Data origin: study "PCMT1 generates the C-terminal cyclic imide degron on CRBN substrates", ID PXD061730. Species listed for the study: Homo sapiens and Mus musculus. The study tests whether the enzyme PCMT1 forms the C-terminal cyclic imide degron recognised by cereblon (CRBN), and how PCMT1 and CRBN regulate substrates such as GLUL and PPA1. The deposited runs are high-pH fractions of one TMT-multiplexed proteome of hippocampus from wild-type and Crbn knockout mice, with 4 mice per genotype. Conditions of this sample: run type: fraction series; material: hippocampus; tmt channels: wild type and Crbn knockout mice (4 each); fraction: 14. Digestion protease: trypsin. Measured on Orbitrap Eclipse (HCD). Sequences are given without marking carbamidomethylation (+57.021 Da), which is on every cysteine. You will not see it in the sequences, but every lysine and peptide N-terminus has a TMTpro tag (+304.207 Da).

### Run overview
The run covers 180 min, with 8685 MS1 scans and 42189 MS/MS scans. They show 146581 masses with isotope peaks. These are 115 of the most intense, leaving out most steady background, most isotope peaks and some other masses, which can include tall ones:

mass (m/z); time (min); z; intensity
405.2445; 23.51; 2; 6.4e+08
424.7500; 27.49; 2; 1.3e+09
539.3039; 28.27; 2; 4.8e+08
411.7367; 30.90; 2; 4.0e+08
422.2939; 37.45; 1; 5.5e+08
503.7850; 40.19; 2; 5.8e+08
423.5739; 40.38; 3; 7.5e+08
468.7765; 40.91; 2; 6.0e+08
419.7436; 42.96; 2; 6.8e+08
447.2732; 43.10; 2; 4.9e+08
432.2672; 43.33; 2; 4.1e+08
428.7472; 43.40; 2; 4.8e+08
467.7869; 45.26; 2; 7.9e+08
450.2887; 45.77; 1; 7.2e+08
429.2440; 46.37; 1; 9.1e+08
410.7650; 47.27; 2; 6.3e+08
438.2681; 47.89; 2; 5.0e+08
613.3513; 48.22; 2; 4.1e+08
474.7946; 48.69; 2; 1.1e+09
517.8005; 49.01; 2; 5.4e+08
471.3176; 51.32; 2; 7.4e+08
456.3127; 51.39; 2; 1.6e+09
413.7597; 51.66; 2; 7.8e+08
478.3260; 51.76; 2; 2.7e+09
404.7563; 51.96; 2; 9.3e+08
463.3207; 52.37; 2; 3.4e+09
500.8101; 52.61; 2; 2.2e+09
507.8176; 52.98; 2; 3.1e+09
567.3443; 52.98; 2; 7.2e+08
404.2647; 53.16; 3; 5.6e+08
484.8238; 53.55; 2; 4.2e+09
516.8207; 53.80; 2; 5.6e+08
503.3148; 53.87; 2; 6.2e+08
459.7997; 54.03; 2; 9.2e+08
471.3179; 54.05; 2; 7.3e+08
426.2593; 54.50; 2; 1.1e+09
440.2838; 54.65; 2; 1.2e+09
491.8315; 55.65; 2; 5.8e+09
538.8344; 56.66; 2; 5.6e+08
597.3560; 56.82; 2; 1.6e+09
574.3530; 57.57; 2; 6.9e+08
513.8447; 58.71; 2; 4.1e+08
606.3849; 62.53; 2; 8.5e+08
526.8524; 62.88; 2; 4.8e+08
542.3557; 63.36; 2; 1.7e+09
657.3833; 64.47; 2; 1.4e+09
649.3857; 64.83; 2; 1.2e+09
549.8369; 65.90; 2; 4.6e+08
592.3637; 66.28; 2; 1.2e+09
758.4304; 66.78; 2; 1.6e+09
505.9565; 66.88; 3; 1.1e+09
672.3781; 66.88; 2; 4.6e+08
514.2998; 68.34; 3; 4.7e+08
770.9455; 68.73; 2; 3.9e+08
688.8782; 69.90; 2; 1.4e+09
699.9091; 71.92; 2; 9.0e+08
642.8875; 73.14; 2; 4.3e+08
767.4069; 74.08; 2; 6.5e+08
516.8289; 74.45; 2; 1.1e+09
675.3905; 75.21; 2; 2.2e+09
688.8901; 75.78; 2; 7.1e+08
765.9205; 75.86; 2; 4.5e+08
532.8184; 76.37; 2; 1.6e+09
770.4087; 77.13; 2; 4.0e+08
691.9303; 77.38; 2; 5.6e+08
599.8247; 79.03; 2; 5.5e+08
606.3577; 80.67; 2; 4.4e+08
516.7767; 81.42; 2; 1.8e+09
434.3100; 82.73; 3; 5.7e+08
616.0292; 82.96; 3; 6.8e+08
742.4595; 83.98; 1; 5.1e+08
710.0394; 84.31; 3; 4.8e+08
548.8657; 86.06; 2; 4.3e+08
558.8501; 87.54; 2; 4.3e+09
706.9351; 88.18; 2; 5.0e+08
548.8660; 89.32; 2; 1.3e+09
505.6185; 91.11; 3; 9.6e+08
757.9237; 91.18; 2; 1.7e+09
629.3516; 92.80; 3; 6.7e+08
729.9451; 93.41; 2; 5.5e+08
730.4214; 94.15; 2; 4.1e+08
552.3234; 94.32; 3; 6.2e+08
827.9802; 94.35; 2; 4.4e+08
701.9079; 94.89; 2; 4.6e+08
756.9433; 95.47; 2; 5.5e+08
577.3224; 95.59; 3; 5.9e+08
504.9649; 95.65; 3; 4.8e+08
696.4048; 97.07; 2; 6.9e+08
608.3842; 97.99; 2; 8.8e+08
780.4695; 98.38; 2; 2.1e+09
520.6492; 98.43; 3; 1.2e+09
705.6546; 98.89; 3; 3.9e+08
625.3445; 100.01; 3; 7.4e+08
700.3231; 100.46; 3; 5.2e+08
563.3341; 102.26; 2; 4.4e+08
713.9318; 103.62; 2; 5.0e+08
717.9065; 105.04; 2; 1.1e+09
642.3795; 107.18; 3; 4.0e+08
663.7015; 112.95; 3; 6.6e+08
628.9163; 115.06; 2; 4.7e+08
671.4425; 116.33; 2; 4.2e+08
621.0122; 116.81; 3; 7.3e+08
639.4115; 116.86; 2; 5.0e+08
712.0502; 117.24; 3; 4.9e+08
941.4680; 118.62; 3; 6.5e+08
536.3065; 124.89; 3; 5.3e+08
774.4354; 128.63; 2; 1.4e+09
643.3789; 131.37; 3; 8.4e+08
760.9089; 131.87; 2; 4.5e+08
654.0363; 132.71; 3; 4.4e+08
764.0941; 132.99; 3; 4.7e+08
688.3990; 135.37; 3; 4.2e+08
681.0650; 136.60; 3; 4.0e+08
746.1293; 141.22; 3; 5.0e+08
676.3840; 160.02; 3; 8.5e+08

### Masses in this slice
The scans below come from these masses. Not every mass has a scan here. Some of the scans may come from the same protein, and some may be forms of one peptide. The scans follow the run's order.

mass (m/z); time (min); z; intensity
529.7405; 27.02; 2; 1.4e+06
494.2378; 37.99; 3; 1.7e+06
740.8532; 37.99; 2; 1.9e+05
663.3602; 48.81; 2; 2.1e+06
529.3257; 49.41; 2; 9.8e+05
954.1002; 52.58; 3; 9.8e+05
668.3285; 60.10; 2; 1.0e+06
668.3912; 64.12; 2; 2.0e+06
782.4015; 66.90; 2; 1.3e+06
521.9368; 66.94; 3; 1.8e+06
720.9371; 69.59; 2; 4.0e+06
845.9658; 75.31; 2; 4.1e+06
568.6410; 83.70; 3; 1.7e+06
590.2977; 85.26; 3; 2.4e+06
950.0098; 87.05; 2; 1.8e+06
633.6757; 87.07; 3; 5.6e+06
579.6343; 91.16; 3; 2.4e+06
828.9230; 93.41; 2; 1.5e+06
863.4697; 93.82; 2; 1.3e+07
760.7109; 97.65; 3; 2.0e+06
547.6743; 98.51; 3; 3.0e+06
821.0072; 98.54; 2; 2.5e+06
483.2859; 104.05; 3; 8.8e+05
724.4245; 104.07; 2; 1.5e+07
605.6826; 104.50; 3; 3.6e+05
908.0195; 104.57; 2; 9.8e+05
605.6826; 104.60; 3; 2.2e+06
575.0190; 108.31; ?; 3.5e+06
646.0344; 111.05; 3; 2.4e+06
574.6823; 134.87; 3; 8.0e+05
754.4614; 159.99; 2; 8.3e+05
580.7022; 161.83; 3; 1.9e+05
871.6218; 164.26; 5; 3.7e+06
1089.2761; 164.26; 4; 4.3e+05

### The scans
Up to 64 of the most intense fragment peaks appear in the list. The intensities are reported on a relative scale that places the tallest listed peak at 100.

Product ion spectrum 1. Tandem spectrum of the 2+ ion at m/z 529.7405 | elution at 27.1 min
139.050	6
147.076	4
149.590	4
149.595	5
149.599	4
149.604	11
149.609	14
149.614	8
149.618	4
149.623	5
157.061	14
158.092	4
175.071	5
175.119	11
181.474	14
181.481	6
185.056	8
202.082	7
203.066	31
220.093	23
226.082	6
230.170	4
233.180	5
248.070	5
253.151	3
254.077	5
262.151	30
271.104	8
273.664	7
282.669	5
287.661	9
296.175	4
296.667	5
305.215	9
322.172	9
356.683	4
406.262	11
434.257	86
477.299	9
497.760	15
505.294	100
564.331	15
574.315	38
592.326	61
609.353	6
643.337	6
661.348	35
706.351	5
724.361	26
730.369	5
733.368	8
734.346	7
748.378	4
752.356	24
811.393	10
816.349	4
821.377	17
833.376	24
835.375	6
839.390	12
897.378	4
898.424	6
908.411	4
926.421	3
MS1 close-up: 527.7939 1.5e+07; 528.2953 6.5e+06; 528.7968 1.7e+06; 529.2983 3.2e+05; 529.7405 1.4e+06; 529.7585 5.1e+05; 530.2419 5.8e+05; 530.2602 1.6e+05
Best candidate: EASCSSN (almost certain)
Protein: Actin-binding LIM protein 1 (Ablim1, Q8K4G5)
Assignments:
147.076  internal SS-CO
157.061  internal SS-H2O
175.071  internal SS
202.082  y2-H2O
203.066  y2-NH3
220.093  y2
248.070  internal SC
305.215  cleaved tag
406.262  a1
434.257  b1
477.299  a2
505.294  b2
564.331  a3
574.315  b3-H2O
592.326  b3
724.361  a4
734.346  b4-H2O
752.356  b4
811.393  a5
821.377  b5-H2O
839.390  b5
898.424  a6
908.411  b6-H2O
926.421  b6

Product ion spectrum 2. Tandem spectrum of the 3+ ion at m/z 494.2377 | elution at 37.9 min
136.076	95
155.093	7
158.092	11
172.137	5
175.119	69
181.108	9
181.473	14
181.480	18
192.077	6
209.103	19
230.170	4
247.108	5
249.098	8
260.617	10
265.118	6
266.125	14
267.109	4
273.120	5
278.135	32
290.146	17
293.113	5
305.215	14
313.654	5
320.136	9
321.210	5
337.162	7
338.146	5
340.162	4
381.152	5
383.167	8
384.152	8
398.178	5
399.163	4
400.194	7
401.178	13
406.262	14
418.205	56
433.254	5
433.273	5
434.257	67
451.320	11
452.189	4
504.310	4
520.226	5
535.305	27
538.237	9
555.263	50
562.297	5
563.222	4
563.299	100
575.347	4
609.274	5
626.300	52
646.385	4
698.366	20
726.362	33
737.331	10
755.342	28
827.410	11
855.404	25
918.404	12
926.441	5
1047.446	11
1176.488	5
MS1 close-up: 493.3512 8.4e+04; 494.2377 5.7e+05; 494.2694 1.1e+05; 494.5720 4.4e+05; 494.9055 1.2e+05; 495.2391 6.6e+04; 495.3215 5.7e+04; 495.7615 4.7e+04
Best candidate: EEYEAHQDR (almost certain)
Protein: E3 ubiquitin-protein ligase RING1 (Ring1, O35730)
Assignments:
136.076  imm(Y)
158.092  y1-NH3
175.119  y1
181.108  internal AH-CO
209.103  internal AH
265.118  internal EY-CO
266.125  internal HQ
273.120  y2-NH3
278.135  y4(2+)
290.146  y2
293.113  internal EY
305.215  cleaved tag
313.654  y5(2+)
320.136  internal EAH-H2O
337.162  internal AHQ
338.146  internal EAH
381.152  internal HQD
400.194  y3-H2O
401.178  y3-NH3
406.262  a1
418.205  y3
434.257  b1
452.189  internal AHQD
535.305  a2
538.237  y4-NH3
555.263  y4
563.299  b2
609.274  y5-NH3
626.300  y5
698.366  a3
726.362  b3
737.331  y6-H2O
755.342  y6
827.410  a4
855.404  b4
918.404  y7
926.441  b5
1047.446  y8

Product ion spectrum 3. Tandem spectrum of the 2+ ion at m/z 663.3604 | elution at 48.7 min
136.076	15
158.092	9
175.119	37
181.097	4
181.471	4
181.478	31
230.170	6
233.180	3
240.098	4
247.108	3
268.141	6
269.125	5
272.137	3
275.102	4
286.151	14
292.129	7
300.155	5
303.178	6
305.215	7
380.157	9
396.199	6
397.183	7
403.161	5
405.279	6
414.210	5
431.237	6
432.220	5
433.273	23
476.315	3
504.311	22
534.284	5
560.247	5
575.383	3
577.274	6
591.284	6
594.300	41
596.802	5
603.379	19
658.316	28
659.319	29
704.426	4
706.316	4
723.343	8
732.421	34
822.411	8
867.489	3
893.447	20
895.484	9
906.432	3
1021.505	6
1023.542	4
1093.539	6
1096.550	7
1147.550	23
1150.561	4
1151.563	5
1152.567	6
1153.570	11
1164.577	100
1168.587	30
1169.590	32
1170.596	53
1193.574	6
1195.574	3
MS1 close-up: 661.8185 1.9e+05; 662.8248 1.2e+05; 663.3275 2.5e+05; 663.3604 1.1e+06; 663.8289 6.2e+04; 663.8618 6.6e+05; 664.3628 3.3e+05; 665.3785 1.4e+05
Best candidate: QAVEYQQR (almost certain)
Protein: Vacuolar protein sorting-associated protein 8 homolog (Vps8, Q0P5W1)
Assignments:
136.076  imm(Y)
158.092  y1-NH3
175.119  y1
286.151  y2-NH3
300.155  internal AVE
303.178  y2
305.215  cleaved tag
405.279  a1
414.210  y3-NH3
431.237  y3
433.273  b1
476.315  a2
504.311  b2
575.383  a3
577.274  y4-NH3
594.300  y4
603.379  b3
704.426  a4
706.316  y5-NH3
723.343  y5
732.421  b4
822.411  y6
867.489  a5
893.447  y7
895.484  b5
1023.542  b6

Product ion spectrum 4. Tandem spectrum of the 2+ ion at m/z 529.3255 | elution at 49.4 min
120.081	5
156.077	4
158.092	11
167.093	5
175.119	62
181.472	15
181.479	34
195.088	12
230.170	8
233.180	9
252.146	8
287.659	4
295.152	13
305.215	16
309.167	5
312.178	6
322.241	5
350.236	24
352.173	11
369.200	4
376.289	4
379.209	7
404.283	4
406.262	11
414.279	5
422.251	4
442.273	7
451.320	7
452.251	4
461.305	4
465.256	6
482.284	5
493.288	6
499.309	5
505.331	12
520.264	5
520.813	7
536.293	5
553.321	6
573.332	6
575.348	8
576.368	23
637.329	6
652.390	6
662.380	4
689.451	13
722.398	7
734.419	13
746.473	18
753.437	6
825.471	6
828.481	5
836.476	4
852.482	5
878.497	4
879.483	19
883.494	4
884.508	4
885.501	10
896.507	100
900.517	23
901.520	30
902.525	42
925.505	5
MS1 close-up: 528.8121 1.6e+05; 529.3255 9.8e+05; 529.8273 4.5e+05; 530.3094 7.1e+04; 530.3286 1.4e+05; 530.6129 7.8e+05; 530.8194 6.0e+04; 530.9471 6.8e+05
Best candidate: TVALGHR (almost certain)
Protein: 26S proteasome non-ATPase regulatory subunit 6 (Psmd6, Q99JI4)
Assignments:
158.092  y1-NH3
175.119  y1
295.152  y2-NH3
305.215  cleaved tag
312.178  y2
352.173  y3-NH3
369.200  y3
379.209  internal ALGH
406.262  b1
442.273  b6(2+)
465.256  y4-NH3
482.284  y4
505.331  b2
520.813  precursor-NH3(2+)
536.293  y5-NH3
553.321  y5
576.368  b3
652.390  y6
689.451  b4
746.473  b5

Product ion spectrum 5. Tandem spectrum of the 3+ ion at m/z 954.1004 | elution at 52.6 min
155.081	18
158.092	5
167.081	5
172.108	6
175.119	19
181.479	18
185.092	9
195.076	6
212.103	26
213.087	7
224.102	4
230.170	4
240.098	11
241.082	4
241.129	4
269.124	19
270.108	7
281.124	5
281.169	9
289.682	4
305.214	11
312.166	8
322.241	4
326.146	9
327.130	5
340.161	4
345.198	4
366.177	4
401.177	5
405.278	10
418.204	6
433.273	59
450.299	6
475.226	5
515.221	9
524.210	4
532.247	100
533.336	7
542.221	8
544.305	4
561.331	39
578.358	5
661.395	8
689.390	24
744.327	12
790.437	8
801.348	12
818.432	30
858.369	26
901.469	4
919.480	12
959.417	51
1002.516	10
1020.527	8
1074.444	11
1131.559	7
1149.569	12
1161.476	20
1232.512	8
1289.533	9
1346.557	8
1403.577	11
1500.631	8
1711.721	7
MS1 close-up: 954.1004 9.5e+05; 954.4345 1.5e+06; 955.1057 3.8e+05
Best candidate: QQQETTEPGGPGGGASDTGGPDGGGGER (almost certain)
Protein: E3 ubiquitin-protein ligase RING1 (Ring1, O35730)
Assignments:
155.081  internal PG
158.092  y1-NH3
175.119  y1
185.092  internal PD-CO
212.103  internal PGG
213.087  internal PD
269.124  internal GGPG
270.108  internal GPD
305.214  cleaved tag
327.130  internal GGPD
340.161  internal PGGGA
366.177  internal PGGPG
401.177  y9(2+)
405.278  a1
418.204  y4
433.273  b1
475.226  y5
515.221  y6-NH3
532.247  y6
533.336  a2
544.305  b2-NH3
561.331  b2
661.395  a3
689.390  b3
744.327  y8
790.437  a4
801.348  y9
818.432  b4
858.369  y10
901.469  b5-H2O
919.480  b5
959.417  y11
1002.516  b6-H2O
1020.527  b6
1074.444  y12
1131.559  b7-H2O
1149.569  b7
1161.476  y13
1232.512  y14
1289.533  y15
1346.557  y16
1403.577  y17
1500.631  y18
1711.721  y21

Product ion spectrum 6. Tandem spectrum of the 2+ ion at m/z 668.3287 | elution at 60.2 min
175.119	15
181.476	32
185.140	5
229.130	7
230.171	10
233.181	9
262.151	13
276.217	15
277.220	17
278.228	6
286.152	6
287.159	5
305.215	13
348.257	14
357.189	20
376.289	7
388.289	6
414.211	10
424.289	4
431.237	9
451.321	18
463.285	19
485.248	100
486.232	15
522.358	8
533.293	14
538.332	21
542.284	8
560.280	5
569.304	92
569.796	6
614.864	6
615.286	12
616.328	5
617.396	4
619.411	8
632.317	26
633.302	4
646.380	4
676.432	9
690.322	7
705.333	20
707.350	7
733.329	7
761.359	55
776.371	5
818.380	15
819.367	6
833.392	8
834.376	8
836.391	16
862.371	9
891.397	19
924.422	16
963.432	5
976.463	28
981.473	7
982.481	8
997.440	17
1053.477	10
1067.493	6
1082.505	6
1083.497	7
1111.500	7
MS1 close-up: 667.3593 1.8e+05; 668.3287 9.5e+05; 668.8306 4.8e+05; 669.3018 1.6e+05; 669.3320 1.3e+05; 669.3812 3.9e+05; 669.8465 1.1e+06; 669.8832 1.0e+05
Best candidate: unknown

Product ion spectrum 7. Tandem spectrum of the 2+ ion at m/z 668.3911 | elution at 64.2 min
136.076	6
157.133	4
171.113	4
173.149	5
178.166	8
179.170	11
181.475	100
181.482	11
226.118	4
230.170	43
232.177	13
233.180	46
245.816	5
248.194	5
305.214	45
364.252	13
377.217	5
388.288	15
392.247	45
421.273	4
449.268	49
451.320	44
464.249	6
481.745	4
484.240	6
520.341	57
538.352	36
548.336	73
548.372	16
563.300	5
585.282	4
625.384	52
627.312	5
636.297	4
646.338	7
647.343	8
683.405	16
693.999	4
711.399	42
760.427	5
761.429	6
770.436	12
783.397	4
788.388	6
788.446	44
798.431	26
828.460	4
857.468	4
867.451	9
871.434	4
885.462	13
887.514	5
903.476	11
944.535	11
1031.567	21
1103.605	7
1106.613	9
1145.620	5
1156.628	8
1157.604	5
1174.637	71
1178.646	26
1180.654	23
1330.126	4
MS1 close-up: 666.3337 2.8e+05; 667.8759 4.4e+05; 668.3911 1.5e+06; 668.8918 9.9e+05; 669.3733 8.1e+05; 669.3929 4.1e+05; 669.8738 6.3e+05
Best candidate: SGVYSSK (almost certain)
Protein: Pro-cathepsin H (Ctsh, P49935)
Assignments:
136.076  imm(Y)
305.214  cleaved tag
364.252  a1
392.247  b1
421.273  a2
449.268  b2
451.320  y1
520.341  a3
538.352  y2
548.336  b3
625.384  y3
683.405  a4
711.399  b4
770.436  y4-H2O
788.446  y4
798.431  b5
857.468  a6
867.451  b6-H2O
885.462  b6
887.514  y5
944.535  y6

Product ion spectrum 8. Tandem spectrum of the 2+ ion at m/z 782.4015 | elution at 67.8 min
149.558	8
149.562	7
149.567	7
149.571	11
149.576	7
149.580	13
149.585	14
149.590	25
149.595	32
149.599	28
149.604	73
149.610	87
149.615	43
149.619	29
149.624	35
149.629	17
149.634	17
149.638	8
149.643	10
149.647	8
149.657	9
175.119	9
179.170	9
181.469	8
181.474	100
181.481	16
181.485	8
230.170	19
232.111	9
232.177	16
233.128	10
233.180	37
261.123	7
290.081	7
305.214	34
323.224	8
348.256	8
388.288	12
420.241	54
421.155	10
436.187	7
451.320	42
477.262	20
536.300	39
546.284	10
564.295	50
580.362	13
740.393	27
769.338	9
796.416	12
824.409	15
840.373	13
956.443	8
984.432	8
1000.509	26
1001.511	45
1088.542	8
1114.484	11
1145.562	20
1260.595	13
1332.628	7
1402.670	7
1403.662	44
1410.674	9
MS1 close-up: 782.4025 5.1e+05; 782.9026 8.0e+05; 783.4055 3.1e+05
Best candidate: DGSPYCEK (almost certain)
Protein: Actin-binding LIM protein 1 (Ablim1, Q8K4G5)
Assignments:
305.214  cleaved tag
420.241  b1
421.155  internal PYC
451.320  y1
477.262  b2
536.300  a3
546.284  b3-H2O
564.295  b3
580.362  y2
740.393  y3
796.416  a5
824.409  b5
1000.509  y5

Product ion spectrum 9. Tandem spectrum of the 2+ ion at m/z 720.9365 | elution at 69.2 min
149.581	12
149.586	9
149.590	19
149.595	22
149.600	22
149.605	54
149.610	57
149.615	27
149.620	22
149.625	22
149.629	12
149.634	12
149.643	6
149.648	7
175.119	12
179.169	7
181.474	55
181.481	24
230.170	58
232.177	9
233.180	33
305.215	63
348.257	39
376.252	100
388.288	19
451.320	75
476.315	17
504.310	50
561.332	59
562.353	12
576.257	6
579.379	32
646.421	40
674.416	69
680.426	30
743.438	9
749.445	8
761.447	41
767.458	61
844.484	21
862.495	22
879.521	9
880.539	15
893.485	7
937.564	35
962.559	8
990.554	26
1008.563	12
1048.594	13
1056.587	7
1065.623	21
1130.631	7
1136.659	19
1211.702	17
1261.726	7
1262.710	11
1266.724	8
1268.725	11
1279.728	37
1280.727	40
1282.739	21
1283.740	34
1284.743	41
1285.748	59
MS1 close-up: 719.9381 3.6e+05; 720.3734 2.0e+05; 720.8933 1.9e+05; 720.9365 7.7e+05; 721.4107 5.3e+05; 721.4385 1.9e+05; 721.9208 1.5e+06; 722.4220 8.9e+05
Best candidate: AQGLSTQK (almost certain)
Protein: EG331392 protein (Gm5124, B2RQA0)
Assignments:
305.215  cleaved tag
348.257  a1
376.252  b1
451.320  y1
476.315  a2
504.310  b2
561.332  b3
562.353  y2-NH3
579.379  y2
646.421  a4
674.416  b4
680.426  y3
743.438  b5-H2O
749.445  y4-H2O
761.447  b5
767.458  y4
844.484  b6-H2O
862.495  b6
880.539  y5
937.564  y6
962.559  a7
990.554  b7
1048.594  y7-NH3
1065.623  y7

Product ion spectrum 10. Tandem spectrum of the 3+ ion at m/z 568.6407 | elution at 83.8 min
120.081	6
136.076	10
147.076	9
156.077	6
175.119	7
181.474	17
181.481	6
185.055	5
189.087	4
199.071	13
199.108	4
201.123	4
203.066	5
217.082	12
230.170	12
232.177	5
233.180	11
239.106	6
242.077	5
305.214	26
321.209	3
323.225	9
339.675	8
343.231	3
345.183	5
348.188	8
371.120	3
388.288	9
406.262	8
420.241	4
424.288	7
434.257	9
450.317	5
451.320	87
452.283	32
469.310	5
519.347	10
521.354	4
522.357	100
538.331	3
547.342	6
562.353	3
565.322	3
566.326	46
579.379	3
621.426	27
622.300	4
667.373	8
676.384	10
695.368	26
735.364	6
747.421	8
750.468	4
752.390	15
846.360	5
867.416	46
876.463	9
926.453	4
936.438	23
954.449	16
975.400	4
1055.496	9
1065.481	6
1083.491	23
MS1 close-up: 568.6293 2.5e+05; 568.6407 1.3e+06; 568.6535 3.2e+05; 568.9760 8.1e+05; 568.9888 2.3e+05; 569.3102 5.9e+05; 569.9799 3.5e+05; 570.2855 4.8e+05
Best candidate: FNEGDSEVAK (almost certain)
Protein: Isoform Beta of E3 ubiquitin-protein ligase TRIM33 (Trim33, Q99PP7-2)
Assignments:
120.081  imm(F)
185.055  internal DS-H2O
189.087  internal SE-CO
199.071  internal SE-H2O
203.066  internal DS
217.082  internal SE
305.214  cleaved tag
424.288  a1
451.320  y1
452.283  b1
522.357  y2
538.331  a2
566.326  b2
621.426  y3
667.373  a3
695.368  b3
735.364  b4-NH3
750.468  y4
752.390  b4
867.416  b5
926.453  a6
936.438  b6-H2O
954.449  b6
1055.496  a7
1065.481  b7-H2O
1083.491  b7

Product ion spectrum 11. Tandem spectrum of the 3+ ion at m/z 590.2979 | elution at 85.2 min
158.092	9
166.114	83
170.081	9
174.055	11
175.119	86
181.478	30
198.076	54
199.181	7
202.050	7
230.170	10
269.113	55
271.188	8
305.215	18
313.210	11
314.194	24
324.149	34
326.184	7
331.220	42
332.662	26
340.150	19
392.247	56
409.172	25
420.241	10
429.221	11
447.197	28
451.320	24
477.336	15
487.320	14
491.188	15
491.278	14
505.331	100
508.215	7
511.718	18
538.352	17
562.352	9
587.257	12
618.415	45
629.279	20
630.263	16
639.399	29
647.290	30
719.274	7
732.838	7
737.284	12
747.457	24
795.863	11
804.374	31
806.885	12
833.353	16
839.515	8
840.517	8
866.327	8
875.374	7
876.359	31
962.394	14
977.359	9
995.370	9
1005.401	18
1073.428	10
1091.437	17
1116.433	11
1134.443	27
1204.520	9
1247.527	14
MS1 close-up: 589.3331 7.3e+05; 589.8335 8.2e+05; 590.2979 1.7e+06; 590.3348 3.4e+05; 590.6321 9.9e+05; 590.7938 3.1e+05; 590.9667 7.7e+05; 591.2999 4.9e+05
Best candidate: SLIEEGGDW[Dioxidation]DRR (highly likely)
Protein: 26S proteasome non-ATPase regulatory subunit 6 (Psmd6, Q99JI4)
Assignments:
158.092  y1-NH3
166.114  y2(2+)
175.119  y1
305.215  cleaved tag
313.210  y2-H2O
314.194  y2-NH3
324.149  y4-NH3(2+)
331.220  y2
332.662  y4(2+)
392.247  b1
429.221  y3-NH3
447.197  y7(2+)
477.336  a2
487.320  b2-H2O
505.331  b2
511.718  y8(2+)
618.415  b3
647.290  y4-NH3
747.457  b4
875.374  y7-H2O
876.359  y7-NH3
1005.401  y8-NH3
1134.443  y9-NH3
1247.527  y10-NH3

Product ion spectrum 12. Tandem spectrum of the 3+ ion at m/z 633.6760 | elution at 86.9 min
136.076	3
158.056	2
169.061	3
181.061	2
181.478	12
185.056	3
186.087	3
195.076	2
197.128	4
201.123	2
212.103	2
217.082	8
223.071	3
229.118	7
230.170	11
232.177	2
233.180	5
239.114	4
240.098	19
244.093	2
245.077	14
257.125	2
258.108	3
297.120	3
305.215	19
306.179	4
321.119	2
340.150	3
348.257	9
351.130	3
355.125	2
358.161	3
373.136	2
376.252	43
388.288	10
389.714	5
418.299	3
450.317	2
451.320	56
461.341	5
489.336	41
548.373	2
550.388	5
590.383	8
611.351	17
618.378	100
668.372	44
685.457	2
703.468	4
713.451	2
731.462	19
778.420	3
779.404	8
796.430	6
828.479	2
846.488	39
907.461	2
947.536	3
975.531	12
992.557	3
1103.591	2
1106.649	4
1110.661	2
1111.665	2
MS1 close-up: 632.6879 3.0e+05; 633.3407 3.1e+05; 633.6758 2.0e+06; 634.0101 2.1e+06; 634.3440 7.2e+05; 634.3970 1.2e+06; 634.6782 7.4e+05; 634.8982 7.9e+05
Best candidate: AIEIDEQQGCK (almost certain)
Protein: FGFR1 oncogene partner 2 homolog (Fgfr1op2, Q9CRA9)
Assignments:
186.087  internal QG
201.123  internal ID-CO
217.082  internal DE-CO
229.118  internal ID
240.098  internal EQ-H2O
245.077  internal DE
257.125  internal QQ
258.108  internal EQ
305.215  cleaved tag
306.179  y2(2+)
340.150  internal EID-H2O
348.257  a1
355.125  internal DEQ-H2O
358.161  internal EID
373.136  internal DEQ
376.252  b1
451.320  y1
461.341  a2
489.336  b2
590.383  a3
611.351  y2
618.378  b3
668.372  y3
703.468  a4
713.451  b4-H2O
731.462  b4
778.420  y4-H2O
779.404  y4-NH3
796.430  y4
828.479  b5-H2O
846.488  b5
907.461  y5-NH3
947.536  a6
975.531  b6
1103.591  b7

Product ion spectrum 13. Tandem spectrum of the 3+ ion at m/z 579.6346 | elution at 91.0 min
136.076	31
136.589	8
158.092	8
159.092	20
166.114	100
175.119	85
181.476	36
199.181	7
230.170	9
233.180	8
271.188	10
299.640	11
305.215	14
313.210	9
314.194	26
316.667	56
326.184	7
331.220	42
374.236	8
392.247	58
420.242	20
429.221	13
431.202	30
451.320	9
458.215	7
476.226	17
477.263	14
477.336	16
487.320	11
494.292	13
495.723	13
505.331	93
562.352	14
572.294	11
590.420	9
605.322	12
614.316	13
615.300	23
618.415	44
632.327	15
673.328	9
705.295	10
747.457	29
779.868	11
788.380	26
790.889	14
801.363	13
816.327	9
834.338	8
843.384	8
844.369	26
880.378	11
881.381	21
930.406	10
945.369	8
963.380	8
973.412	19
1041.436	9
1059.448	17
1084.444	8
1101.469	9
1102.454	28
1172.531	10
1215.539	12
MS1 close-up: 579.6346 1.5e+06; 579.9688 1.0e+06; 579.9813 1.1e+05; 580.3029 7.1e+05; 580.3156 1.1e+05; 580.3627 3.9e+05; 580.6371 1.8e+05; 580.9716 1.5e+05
Compared with scan 11, this peptide measures about 31.99 Da lighter. Recurring here: that scan's b1, b2, b3, b4, y1, y2 and y2(2+). Shifted by that mass, divided by the ion's charge: that scan's y4(2+) to 316.667, y7(2+) to 431.202, y8(2+) to 495.723.
Best candidate: SLIEEGGDWDRR (almost certain)
Protein: 26S proteasome non-ATPase regulatory subunit 6 (Psmd6, Q99JI4)
Assignments:
158.092  y1-NH3
159.092  imm(W)
166.114  y2(2+)
175.119  y1
305.215  cleaved tag
313.210  y2-H2O
314.194  y2-NH3
316.667  y4(2+)
331.220  y2
392.247  b1
429.221  y3-NH3
431.202  y7(2+)
458.215  internal WDR
477.336  a2
487.320  b2-H2O
495.723  y8(2+)
505.331  b2
590.420  a3
614.316  y4-H2O
615.300  y4-NH3
618.415  b3
632.327  y4
673.328  y11(2+)
747.457  b4
843.384  y7-H2O
844.369  y7-NH3
973.412  y8-NH3
1101.469  y9-H2O
1102.454  y9-NH3
1215.539  y10-NH3

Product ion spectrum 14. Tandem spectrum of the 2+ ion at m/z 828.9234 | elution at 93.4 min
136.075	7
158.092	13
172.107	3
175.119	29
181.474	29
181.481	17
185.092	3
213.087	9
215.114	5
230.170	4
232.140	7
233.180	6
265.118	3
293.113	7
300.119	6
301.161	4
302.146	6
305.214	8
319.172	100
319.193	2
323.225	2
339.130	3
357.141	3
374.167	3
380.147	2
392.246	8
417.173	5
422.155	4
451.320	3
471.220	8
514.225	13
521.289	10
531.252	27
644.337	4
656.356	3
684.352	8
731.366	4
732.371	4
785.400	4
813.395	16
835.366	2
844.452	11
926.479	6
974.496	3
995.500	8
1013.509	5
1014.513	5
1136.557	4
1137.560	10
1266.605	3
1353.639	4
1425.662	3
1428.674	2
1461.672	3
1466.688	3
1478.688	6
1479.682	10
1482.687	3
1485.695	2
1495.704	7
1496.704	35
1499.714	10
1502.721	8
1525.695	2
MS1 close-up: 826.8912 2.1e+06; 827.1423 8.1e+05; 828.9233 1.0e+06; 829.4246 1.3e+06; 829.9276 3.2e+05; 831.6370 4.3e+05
Best candidate: SEYELSIPDSGR (almost certain)
Protein: Serine/threonine-protein kinase N2 (Pkn2, Q8BWW9)
Assignments:
136.075  imm(Y)
158.092  y1-NH3
175.119  y1
185.092  internal PD-CO
213.087  internal PD
215.114  y2-NH3
232.140  y2
265.118  internal EY-CO
293.113  internal EY
300.119  internal PDS
301.161  y3-H2O
302.146  y3-NH3
305.214  cleaved tag
319.172  y3
357.141  internal PDSG
392.246  b1
417.173  y4-NH3
422.155  internal EYE
514.225  y5-NH3
521.289  b2
531.252  y5
644.337  y6
656.356  a3
684.352  b3
731.366  y7
785.400  a4
813.395  b4
844.452  y8
926.479  b5
995.500  b6-H2O
1013.509  b6
1014.513  b6 iso1
1136.557  y10

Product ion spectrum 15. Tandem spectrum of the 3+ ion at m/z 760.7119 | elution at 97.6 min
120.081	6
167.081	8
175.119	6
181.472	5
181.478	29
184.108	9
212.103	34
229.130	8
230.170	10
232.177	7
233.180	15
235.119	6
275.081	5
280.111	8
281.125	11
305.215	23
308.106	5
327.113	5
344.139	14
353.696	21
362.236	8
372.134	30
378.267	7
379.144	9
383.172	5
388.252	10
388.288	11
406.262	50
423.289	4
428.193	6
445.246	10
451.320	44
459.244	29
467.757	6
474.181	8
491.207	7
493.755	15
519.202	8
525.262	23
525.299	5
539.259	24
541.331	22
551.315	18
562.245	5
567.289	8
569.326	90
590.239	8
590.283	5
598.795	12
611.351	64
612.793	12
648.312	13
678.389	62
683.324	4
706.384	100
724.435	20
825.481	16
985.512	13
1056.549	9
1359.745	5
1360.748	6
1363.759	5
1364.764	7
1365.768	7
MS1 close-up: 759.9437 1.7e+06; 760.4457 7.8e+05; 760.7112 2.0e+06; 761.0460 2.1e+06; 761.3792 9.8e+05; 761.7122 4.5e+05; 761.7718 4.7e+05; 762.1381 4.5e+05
Best candidate: TYHPNCFACTICK (almost certain)
Protein: Actin-binding LIM protein 1 (Ablim1, Q8K4G5)
Assignments:
120.081  imm(F)
184.108  internal PN-CO
212.103  internal PN
235.119  internal HP
275.081  internal NC
280.111  internal CF-CO
305.215  cleaved tag
308.106  internal CF
353.696  b3(2+)
372.134  internal PNC
378.267  a1
379.144  internal CFA
406.262  b1
451.320  y1
459.244  b5(2+)
519.202  internal PNCF
539.259  b6(2+)
541.331  a2
551.315  b2-H2O
569.326  b2
590.239  internal PNCFA
611.351  y2
612.793  b7(2+)
648.312  b8(2+)
678.389  a3
706.384  b3
724.435  y3
825.481  y4
985.512  y5
1056.549  y6

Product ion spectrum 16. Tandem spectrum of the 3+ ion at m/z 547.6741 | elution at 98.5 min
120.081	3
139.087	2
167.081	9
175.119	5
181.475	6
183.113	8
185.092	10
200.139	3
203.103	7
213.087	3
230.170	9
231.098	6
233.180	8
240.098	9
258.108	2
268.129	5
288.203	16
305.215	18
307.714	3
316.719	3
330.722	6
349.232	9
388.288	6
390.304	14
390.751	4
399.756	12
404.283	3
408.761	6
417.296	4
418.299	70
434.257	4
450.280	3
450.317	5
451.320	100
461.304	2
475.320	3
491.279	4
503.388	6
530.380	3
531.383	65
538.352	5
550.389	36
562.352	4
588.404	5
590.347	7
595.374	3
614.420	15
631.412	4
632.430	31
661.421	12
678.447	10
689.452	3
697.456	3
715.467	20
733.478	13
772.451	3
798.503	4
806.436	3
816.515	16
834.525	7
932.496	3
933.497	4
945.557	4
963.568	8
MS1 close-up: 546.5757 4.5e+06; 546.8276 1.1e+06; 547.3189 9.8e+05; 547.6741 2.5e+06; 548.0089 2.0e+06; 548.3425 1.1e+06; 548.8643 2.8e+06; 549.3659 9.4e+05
Best candidate: LITTTEQVK (almost certain)
Protein: Isoform 2 of Transforming acidic coiled-coil-containing protein 1 (TACC1, O75410-2, Homo sapiens)
Assignments:
185.092  internal TT-H2O
203.103  internal TT
213.087  internal TE-H2O
231.098  internal TE
240.098  internal EQ-H2O
258.108  internal EQ
305.215  cleaved tag
390.304  a1
418.299  b1
451.320  y1
503.388  a2
531.383  b2
550.389  y2
614.420  b3-H2O
632.430  b3
661.421  y3-NH3
678.447  y3
715.467  b4-H2O
733.478  b4
816.515  b5-H2O
834.525  b5
945.557  b6-H2O
963.568  b6

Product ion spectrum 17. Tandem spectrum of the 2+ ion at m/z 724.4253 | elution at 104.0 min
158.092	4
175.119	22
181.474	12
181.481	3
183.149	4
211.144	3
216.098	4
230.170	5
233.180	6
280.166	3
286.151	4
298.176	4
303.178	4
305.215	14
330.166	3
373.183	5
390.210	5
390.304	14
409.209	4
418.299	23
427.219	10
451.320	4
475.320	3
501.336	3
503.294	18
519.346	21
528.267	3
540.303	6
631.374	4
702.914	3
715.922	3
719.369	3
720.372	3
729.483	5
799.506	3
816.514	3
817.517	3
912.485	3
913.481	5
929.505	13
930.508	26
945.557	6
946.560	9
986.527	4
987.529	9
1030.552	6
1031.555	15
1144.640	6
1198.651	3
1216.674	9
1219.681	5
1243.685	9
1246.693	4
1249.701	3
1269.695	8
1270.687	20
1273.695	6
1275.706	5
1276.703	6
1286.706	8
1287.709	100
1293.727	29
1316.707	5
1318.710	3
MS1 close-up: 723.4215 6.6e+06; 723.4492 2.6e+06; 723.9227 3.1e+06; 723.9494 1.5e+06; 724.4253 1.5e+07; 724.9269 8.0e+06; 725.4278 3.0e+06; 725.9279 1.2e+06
Best candidate: LTPLSEISQR (almost certain)
Protein: Dedicator of cytokinesis protein 9 (Dock9, Q8BIK4)
Assignments:
158.092  y1-NH3
175.119  y1
280.166  internal PLS-H2O
286.151  y2-NH3
298.176  internal PLS
303.178  y2
305.215  cleaved tag
330.166  internal LSE
373.183  y3-NH3
390.210  y3
390.304  a1
418.299  b1
427.219  internal PLSE
501.336  b2-H2O
503.294  y4
519.346  b2
540.303  internal PLSEI
719.369  y6
729.483  b4
816.514  b5
912.485  y8-NH3
929.505  y8
945.557  b6
1030.552  y9

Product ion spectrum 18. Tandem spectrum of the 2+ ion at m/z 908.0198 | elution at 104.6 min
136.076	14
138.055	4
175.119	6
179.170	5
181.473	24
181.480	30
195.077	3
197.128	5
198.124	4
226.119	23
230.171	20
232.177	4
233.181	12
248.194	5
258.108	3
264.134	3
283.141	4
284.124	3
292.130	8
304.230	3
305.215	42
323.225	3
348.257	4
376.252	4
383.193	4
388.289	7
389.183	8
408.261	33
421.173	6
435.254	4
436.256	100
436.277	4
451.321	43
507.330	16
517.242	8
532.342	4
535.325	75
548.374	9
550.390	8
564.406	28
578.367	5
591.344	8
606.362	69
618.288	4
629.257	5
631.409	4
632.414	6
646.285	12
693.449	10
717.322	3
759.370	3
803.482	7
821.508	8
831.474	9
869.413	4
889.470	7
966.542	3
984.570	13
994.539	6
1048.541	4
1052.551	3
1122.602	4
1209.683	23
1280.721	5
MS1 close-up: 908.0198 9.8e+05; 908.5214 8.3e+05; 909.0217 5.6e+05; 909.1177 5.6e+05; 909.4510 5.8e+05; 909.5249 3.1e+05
Best candidate: MVAPQYQELK (almost certain)
Protein: Pirin (Pir, Q9D711)
Assignments:
136.076  imm(Y)
198.124  internal PQ-CO
226.119  internal PQ
258.108  internal QE
264.134  internal QY-CO
292.130  internal QY
305.215  cleaved tag
389.183  internal PQY
408.261  a1
421.173  internal YQE
436.256  b1
451.321  y1
507.330  a2
517.242  internal PQYQ
535.325  b2
564.406  y2
578.367  a3
606.362  b3
646.285  internal PQYQE
693.449  y3
759.370  internal PQYQEL
803.482  a5
821.508  y4
831.474  b5
966.542  a6
984.570  y5
994.539  b6
1122.602  b7
1209.683  y7
1280.721  y8

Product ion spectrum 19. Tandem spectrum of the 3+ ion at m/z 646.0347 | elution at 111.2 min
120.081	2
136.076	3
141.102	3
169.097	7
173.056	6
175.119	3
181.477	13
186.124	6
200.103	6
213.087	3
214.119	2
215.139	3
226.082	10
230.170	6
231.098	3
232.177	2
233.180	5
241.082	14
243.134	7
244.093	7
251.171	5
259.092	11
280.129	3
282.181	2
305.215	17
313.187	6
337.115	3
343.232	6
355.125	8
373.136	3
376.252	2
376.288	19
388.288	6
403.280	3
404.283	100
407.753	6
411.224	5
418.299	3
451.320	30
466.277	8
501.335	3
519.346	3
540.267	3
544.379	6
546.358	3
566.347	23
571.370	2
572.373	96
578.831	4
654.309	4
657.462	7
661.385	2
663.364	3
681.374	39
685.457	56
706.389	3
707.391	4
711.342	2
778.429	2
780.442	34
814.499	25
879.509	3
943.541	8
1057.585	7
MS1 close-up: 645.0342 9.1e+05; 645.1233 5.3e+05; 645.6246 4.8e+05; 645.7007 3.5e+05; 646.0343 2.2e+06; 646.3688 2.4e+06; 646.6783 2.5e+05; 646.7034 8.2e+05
Best candidate: VPAIEENVVDDK (almost certain)
Protein: CREB-regulated transcription coactivator 2 (Crtc2, Q3U182)
Assignments:
141.102  internal PA-CO
169.097  internal PA
186.124  internal NV-CO
214.119  internal NV
215.139  internal IE-CO
226.082  internal EN-H2O
231.098  internal EE-CO
241.082  internal EE-H2O
243.134  internal IE
244.093  internal EN
259.092  internal EE
282.181  internal PAI
305.215  cleaved tag
313.187  internal NVV
355.125  internal EEN-H2O
373.136  internal EEN
376.288  a1
404.283  b1
411.224  internal PAIE
451.320  y1
501.335  b2
540.267  internal PAIEE
544.379  a3
566.347  y2
572.373  b3
654.309  internal PAIEEN
657.462  a4
663.364  y3-H2O
681.374  y3
685.457  b4
780.442  y4
814.499  b5
879.509  y5
943.541  b6
1057.585  b7

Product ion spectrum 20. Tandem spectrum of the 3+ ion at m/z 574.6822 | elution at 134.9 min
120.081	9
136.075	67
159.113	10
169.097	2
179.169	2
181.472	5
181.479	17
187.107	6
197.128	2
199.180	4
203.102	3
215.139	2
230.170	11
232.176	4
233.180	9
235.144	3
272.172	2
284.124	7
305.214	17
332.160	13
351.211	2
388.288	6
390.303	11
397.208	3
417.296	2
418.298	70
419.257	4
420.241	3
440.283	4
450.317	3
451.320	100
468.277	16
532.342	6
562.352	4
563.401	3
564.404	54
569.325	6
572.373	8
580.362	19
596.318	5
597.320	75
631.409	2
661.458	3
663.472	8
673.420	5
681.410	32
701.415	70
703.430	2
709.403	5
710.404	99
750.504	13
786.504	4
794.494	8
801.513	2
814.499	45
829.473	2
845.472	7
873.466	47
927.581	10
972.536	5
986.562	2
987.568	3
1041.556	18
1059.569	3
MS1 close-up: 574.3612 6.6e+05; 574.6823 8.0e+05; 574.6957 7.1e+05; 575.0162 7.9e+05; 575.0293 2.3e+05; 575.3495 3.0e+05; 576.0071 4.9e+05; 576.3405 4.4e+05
Best candidate: YEIYVSVLK (almost certain)
Protein: PH and SEC7 domain-containing protein 3 (Psd3, Q2PFD7)
Assignments:
136.075  imm(Y)
159.113  internal VS-CO
169.097  internal VS-H2O
187.107  internal VS
305.214  cleaved tag
440.283  a1
451.320  y1
468.277  b1
564.404  y2
569.325  a2
597.320  b2
663.472  y3
710.404  b3
750.504  y4
845.472  a4
873.466  b4
972.536  b5
1041.556  b6-H2O
1059.569  b6

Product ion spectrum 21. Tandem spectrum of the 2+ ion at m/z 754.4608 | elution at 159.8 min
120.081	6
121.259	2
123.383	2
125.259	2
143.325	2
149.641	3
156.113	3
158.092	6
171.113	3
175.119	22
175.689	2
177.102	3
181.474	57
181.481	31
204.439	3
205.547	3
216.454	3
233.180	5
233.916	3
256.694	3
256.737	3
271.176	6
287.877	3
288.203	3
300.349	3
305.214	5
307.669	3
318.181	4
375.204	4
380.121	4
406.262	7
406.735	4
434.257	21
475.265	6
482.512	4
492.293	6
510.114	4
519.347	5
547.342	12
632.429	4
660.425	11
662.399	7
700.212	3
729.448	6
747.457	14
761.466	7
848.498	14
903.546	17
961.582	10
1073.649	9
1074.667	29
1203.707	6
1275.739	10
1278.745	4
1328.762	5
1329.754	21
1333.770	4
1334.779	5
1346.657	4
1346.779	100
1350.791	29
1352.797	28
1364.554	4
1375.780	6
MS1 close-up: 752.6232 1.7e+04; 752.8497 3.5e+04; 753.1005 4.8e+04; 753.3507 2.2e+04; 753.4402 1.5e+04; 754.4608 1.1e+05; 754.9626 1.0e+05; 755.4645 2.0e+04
Best candidate: ELLSVGLGFLR (almost certain)
Protein: Protein LYRIC (Mtdh, Q80WJ7)
Assignments:
120.081  imm(F)
158.092  y1-NH3
175.119  y1
271.176  y2-NH3
288.203  y2
305.214  cleaved tag
318.181  internal LGF
375.204  internal GLGF
406.262  a1
434.257  b1
475.265  y4-NH3
492.293  y4
519.347  a2
547.342  b2
632.429  a3
660.425  b3
662.399  y6
729.448  b4-H2O
747.457  b4
761.466  y7
848.498  y8
903.546  b6
961.582  y9
1073.649  b8
1074.667  y10

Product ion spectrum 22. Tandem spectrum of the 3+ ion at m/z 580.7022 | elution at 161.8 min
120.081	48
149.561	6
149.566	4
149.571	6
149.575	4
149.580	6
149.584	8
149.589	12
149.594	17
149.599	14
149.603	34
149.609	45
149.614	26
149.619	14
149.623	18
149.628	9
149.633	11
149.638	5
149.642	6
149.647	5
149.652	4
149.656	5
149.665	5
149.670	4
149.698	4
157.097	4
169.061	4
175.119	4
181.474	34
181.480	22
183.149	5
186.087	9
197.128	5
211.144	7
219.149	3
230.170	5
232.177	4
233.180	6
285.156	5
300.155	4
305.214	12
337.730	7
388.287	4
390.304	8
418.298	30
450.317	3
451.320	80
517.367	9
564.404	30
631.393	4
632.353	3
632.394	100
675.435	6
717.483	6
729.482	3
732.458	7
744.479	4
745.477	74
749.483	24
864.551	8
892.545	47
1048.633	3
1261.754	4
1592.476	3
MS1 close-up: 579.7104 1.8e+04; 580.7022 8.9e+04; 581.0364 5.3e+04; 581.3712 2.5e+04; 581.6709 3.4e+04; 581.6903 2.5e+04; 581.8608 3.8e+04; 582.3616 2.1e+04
Best candidate: IVDLFVGQLK (almost certain)
Protein: Ubiquitin carboxyl-terminal hydrolase 21 (Usp21, Q9QZL6)
Assignments:
120.081  imm(F)
157.097  internal VG
186.087  internal GQ
285.156  internal VGQ
305.214  cleaved tag
390.304  a1
418.298  b1
451.320  y1
517.367  b2
564.404  y2
632.394  b3
675.435  y3-NH3
717.483  a4
732.458  y4-NH3
745.477  b4
749.483  y4
864.551  a5
892.545  b5
1048.633  b7

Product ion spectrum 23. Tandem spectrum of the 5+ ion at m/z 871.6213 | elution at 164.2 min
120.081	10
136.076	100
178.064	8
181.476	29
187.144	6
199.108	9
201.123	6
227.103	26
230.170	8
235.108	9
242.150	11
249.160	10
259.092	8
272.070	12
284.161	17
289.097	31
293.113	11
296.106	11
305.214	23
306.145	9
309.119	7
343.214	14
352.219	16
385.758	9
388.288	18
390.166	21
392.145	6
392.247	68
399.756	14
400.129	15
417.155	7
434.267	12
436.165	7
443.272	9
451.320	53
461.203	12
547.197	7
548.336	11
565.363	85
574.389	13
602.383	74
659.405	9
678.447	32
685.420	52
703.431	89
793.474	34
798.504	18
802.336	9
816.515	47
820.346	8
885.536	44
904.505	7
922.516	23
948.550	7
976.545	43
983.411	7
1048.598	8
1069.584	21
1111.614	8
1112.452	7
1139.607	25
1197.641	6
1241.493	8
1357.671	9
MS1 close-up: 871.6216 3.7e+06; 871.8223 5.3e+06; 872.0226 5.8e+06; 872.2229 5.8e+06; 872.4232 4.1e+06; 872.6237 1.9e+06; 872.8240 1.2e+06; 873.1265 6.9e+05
Best candidate: SPLTICYPEYAGSNTYEEAAAYIQCQFEDLNK (highly likely)
Protein: Guanine nucleotide-binding protein G(i) subunit alpha-1 (Gnai1, B2RSH2)
Assignments:
120.081  imm(F)
136.076  imm(Y)
199.108  internal PE-CO
227.103  internal PE
235.108  internal YA
242.150  internal IQ
259.092  internal EE
289.097  internal QC
293.113  internal EY
305.214  cleaved tag
306.145  internal AAY
390.166  internal YPE
392.145  internal FED
392.247  b1
417.155  internal QCQ
436.165  internal CQF
451.320  y1
461.203  internal PEYA
548.336  y2-NH3
565.363  y2
574.389  a3
602.383  b3
678.447  y3
685.420  b4-H2O
703.431  b4
793.474  y4
798.504  b5-H2O
816.515  b5
904.505  y5-H2O
922.516  y5
948.550  a6
976.545  b6
1069.584  y6
1111.614  a7
1139.607  b7
1197.641  y7
1357.671  y8

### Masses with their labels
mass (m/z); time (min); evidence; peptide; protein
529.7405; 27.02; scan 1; EASCSSN; Ablim1
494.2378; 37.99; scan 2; EEYEAHQDR; Ring1
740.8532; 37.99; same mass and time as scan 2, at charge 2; EEYEAHQDR; Ring1
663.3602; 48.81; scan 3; QAVEYQQR; Vps8
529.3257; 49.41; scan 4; TVALGHR; Psmd6
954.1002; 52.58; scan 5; QQQETTEPGGPGGGASDTGGPDGGGGER; Ring1
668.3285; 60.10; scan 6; not assigned; -
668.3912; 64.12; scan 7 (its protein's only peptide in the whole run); SGVYSSK; Ctsh (rests on one peptide)
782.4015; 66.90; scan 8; DGSPYCEK; Ablim1
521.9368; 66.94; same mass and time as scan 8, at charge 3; DGSPYCEK; Ablim1
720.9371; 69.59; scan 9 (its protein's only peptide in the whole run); AQGLSTQK; EG331392 protein (B2RQA0) (rests on one peptide)
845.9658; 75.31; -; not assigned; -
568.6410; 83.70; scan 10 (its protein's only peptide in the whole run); FNEGDSEVAK; Trim33 (rests on one peptide)
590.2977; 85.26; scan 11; SLIEEGGDW[Dioxidation]DRR; Psmd6
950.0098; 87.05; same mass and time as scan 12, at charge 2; AIEIDEQQGCK; Fgfr1op2
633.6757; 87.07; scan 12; AIEIDEQQGCK; Fgfr1op2
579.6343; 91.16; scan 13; SLIEEGGDWDRR; Psmd6
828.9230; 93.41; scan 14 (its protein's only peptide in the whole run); SEYELSIPDSGR; Pkn2 (rests on one peptide)
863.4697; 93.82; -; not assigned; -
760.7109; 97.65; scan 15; TYHPNCFACTICK; Ablim1
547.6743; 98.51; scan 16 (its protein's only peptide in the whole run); LITTTEQVK; TACC1 (rests on one peptide)
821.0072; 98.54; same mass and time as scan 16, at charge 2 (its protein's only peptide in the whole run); LITTTEQVK; TACC1 (rests on one peptide)
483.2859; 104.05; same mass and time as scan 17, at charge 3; LTPLSEISQR; Dock9
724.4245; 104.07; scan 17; LTPLSEISQR; Dock9
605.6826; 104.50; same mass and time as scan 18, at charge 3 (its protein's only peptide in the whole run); MVAPQYQELK; Pir (rests on one peptide)
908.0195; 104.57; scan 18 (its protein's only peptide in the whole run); MVAPQYQELK; Pir (rests on one peptide)
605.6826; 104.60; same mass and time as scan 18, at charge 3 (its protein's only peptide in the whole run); MVAPQYQELK; Pir (rests on one peptide)
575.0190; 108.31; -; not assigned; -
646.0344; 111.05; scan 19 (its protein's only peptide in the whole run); VPAIEENVVDDK; Crtc2 (rests on one peptide)
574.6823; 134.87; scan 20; YEIYVSVLK; Psd3
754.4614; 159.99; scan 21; ELLSVGLGFLR; Mtdh
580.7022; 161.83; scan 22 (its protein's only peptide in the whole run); IVDLFVGQLK; Usp21 (rests on one peptide)
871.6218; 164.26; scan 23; SPLTICYPEYAGSNTYEEAAAYIQCQFEDLNK; Gnai1
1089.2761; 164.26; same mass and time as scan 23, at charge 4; SPLTICYPEYAGSNTYEEAAAYIQCQFEDLNK; Gnai1

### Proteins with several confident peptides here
- Scans 1, 8 and 15: 3 peptides of Actin-binding LIM protein 1 (Ablim1, Q8K4G5). These scans cover residues 176-188, 219-225 and 268-275 of its 861 residues.
- Scans 2 and 5: 2 peptides of E3 ubiquitin-protein ligase RING1 (Ring1, O35730). These scans cover residues 115-123 and 309-336 of its 406 residues.
- Scans 4, 11 and 13: 2 peptides of 26S proteasome non-ATPase regulatory subunit 6 (Psmd6, Q99JI4). These scans cover residues 131-137 and 166-177 of its 389 residues.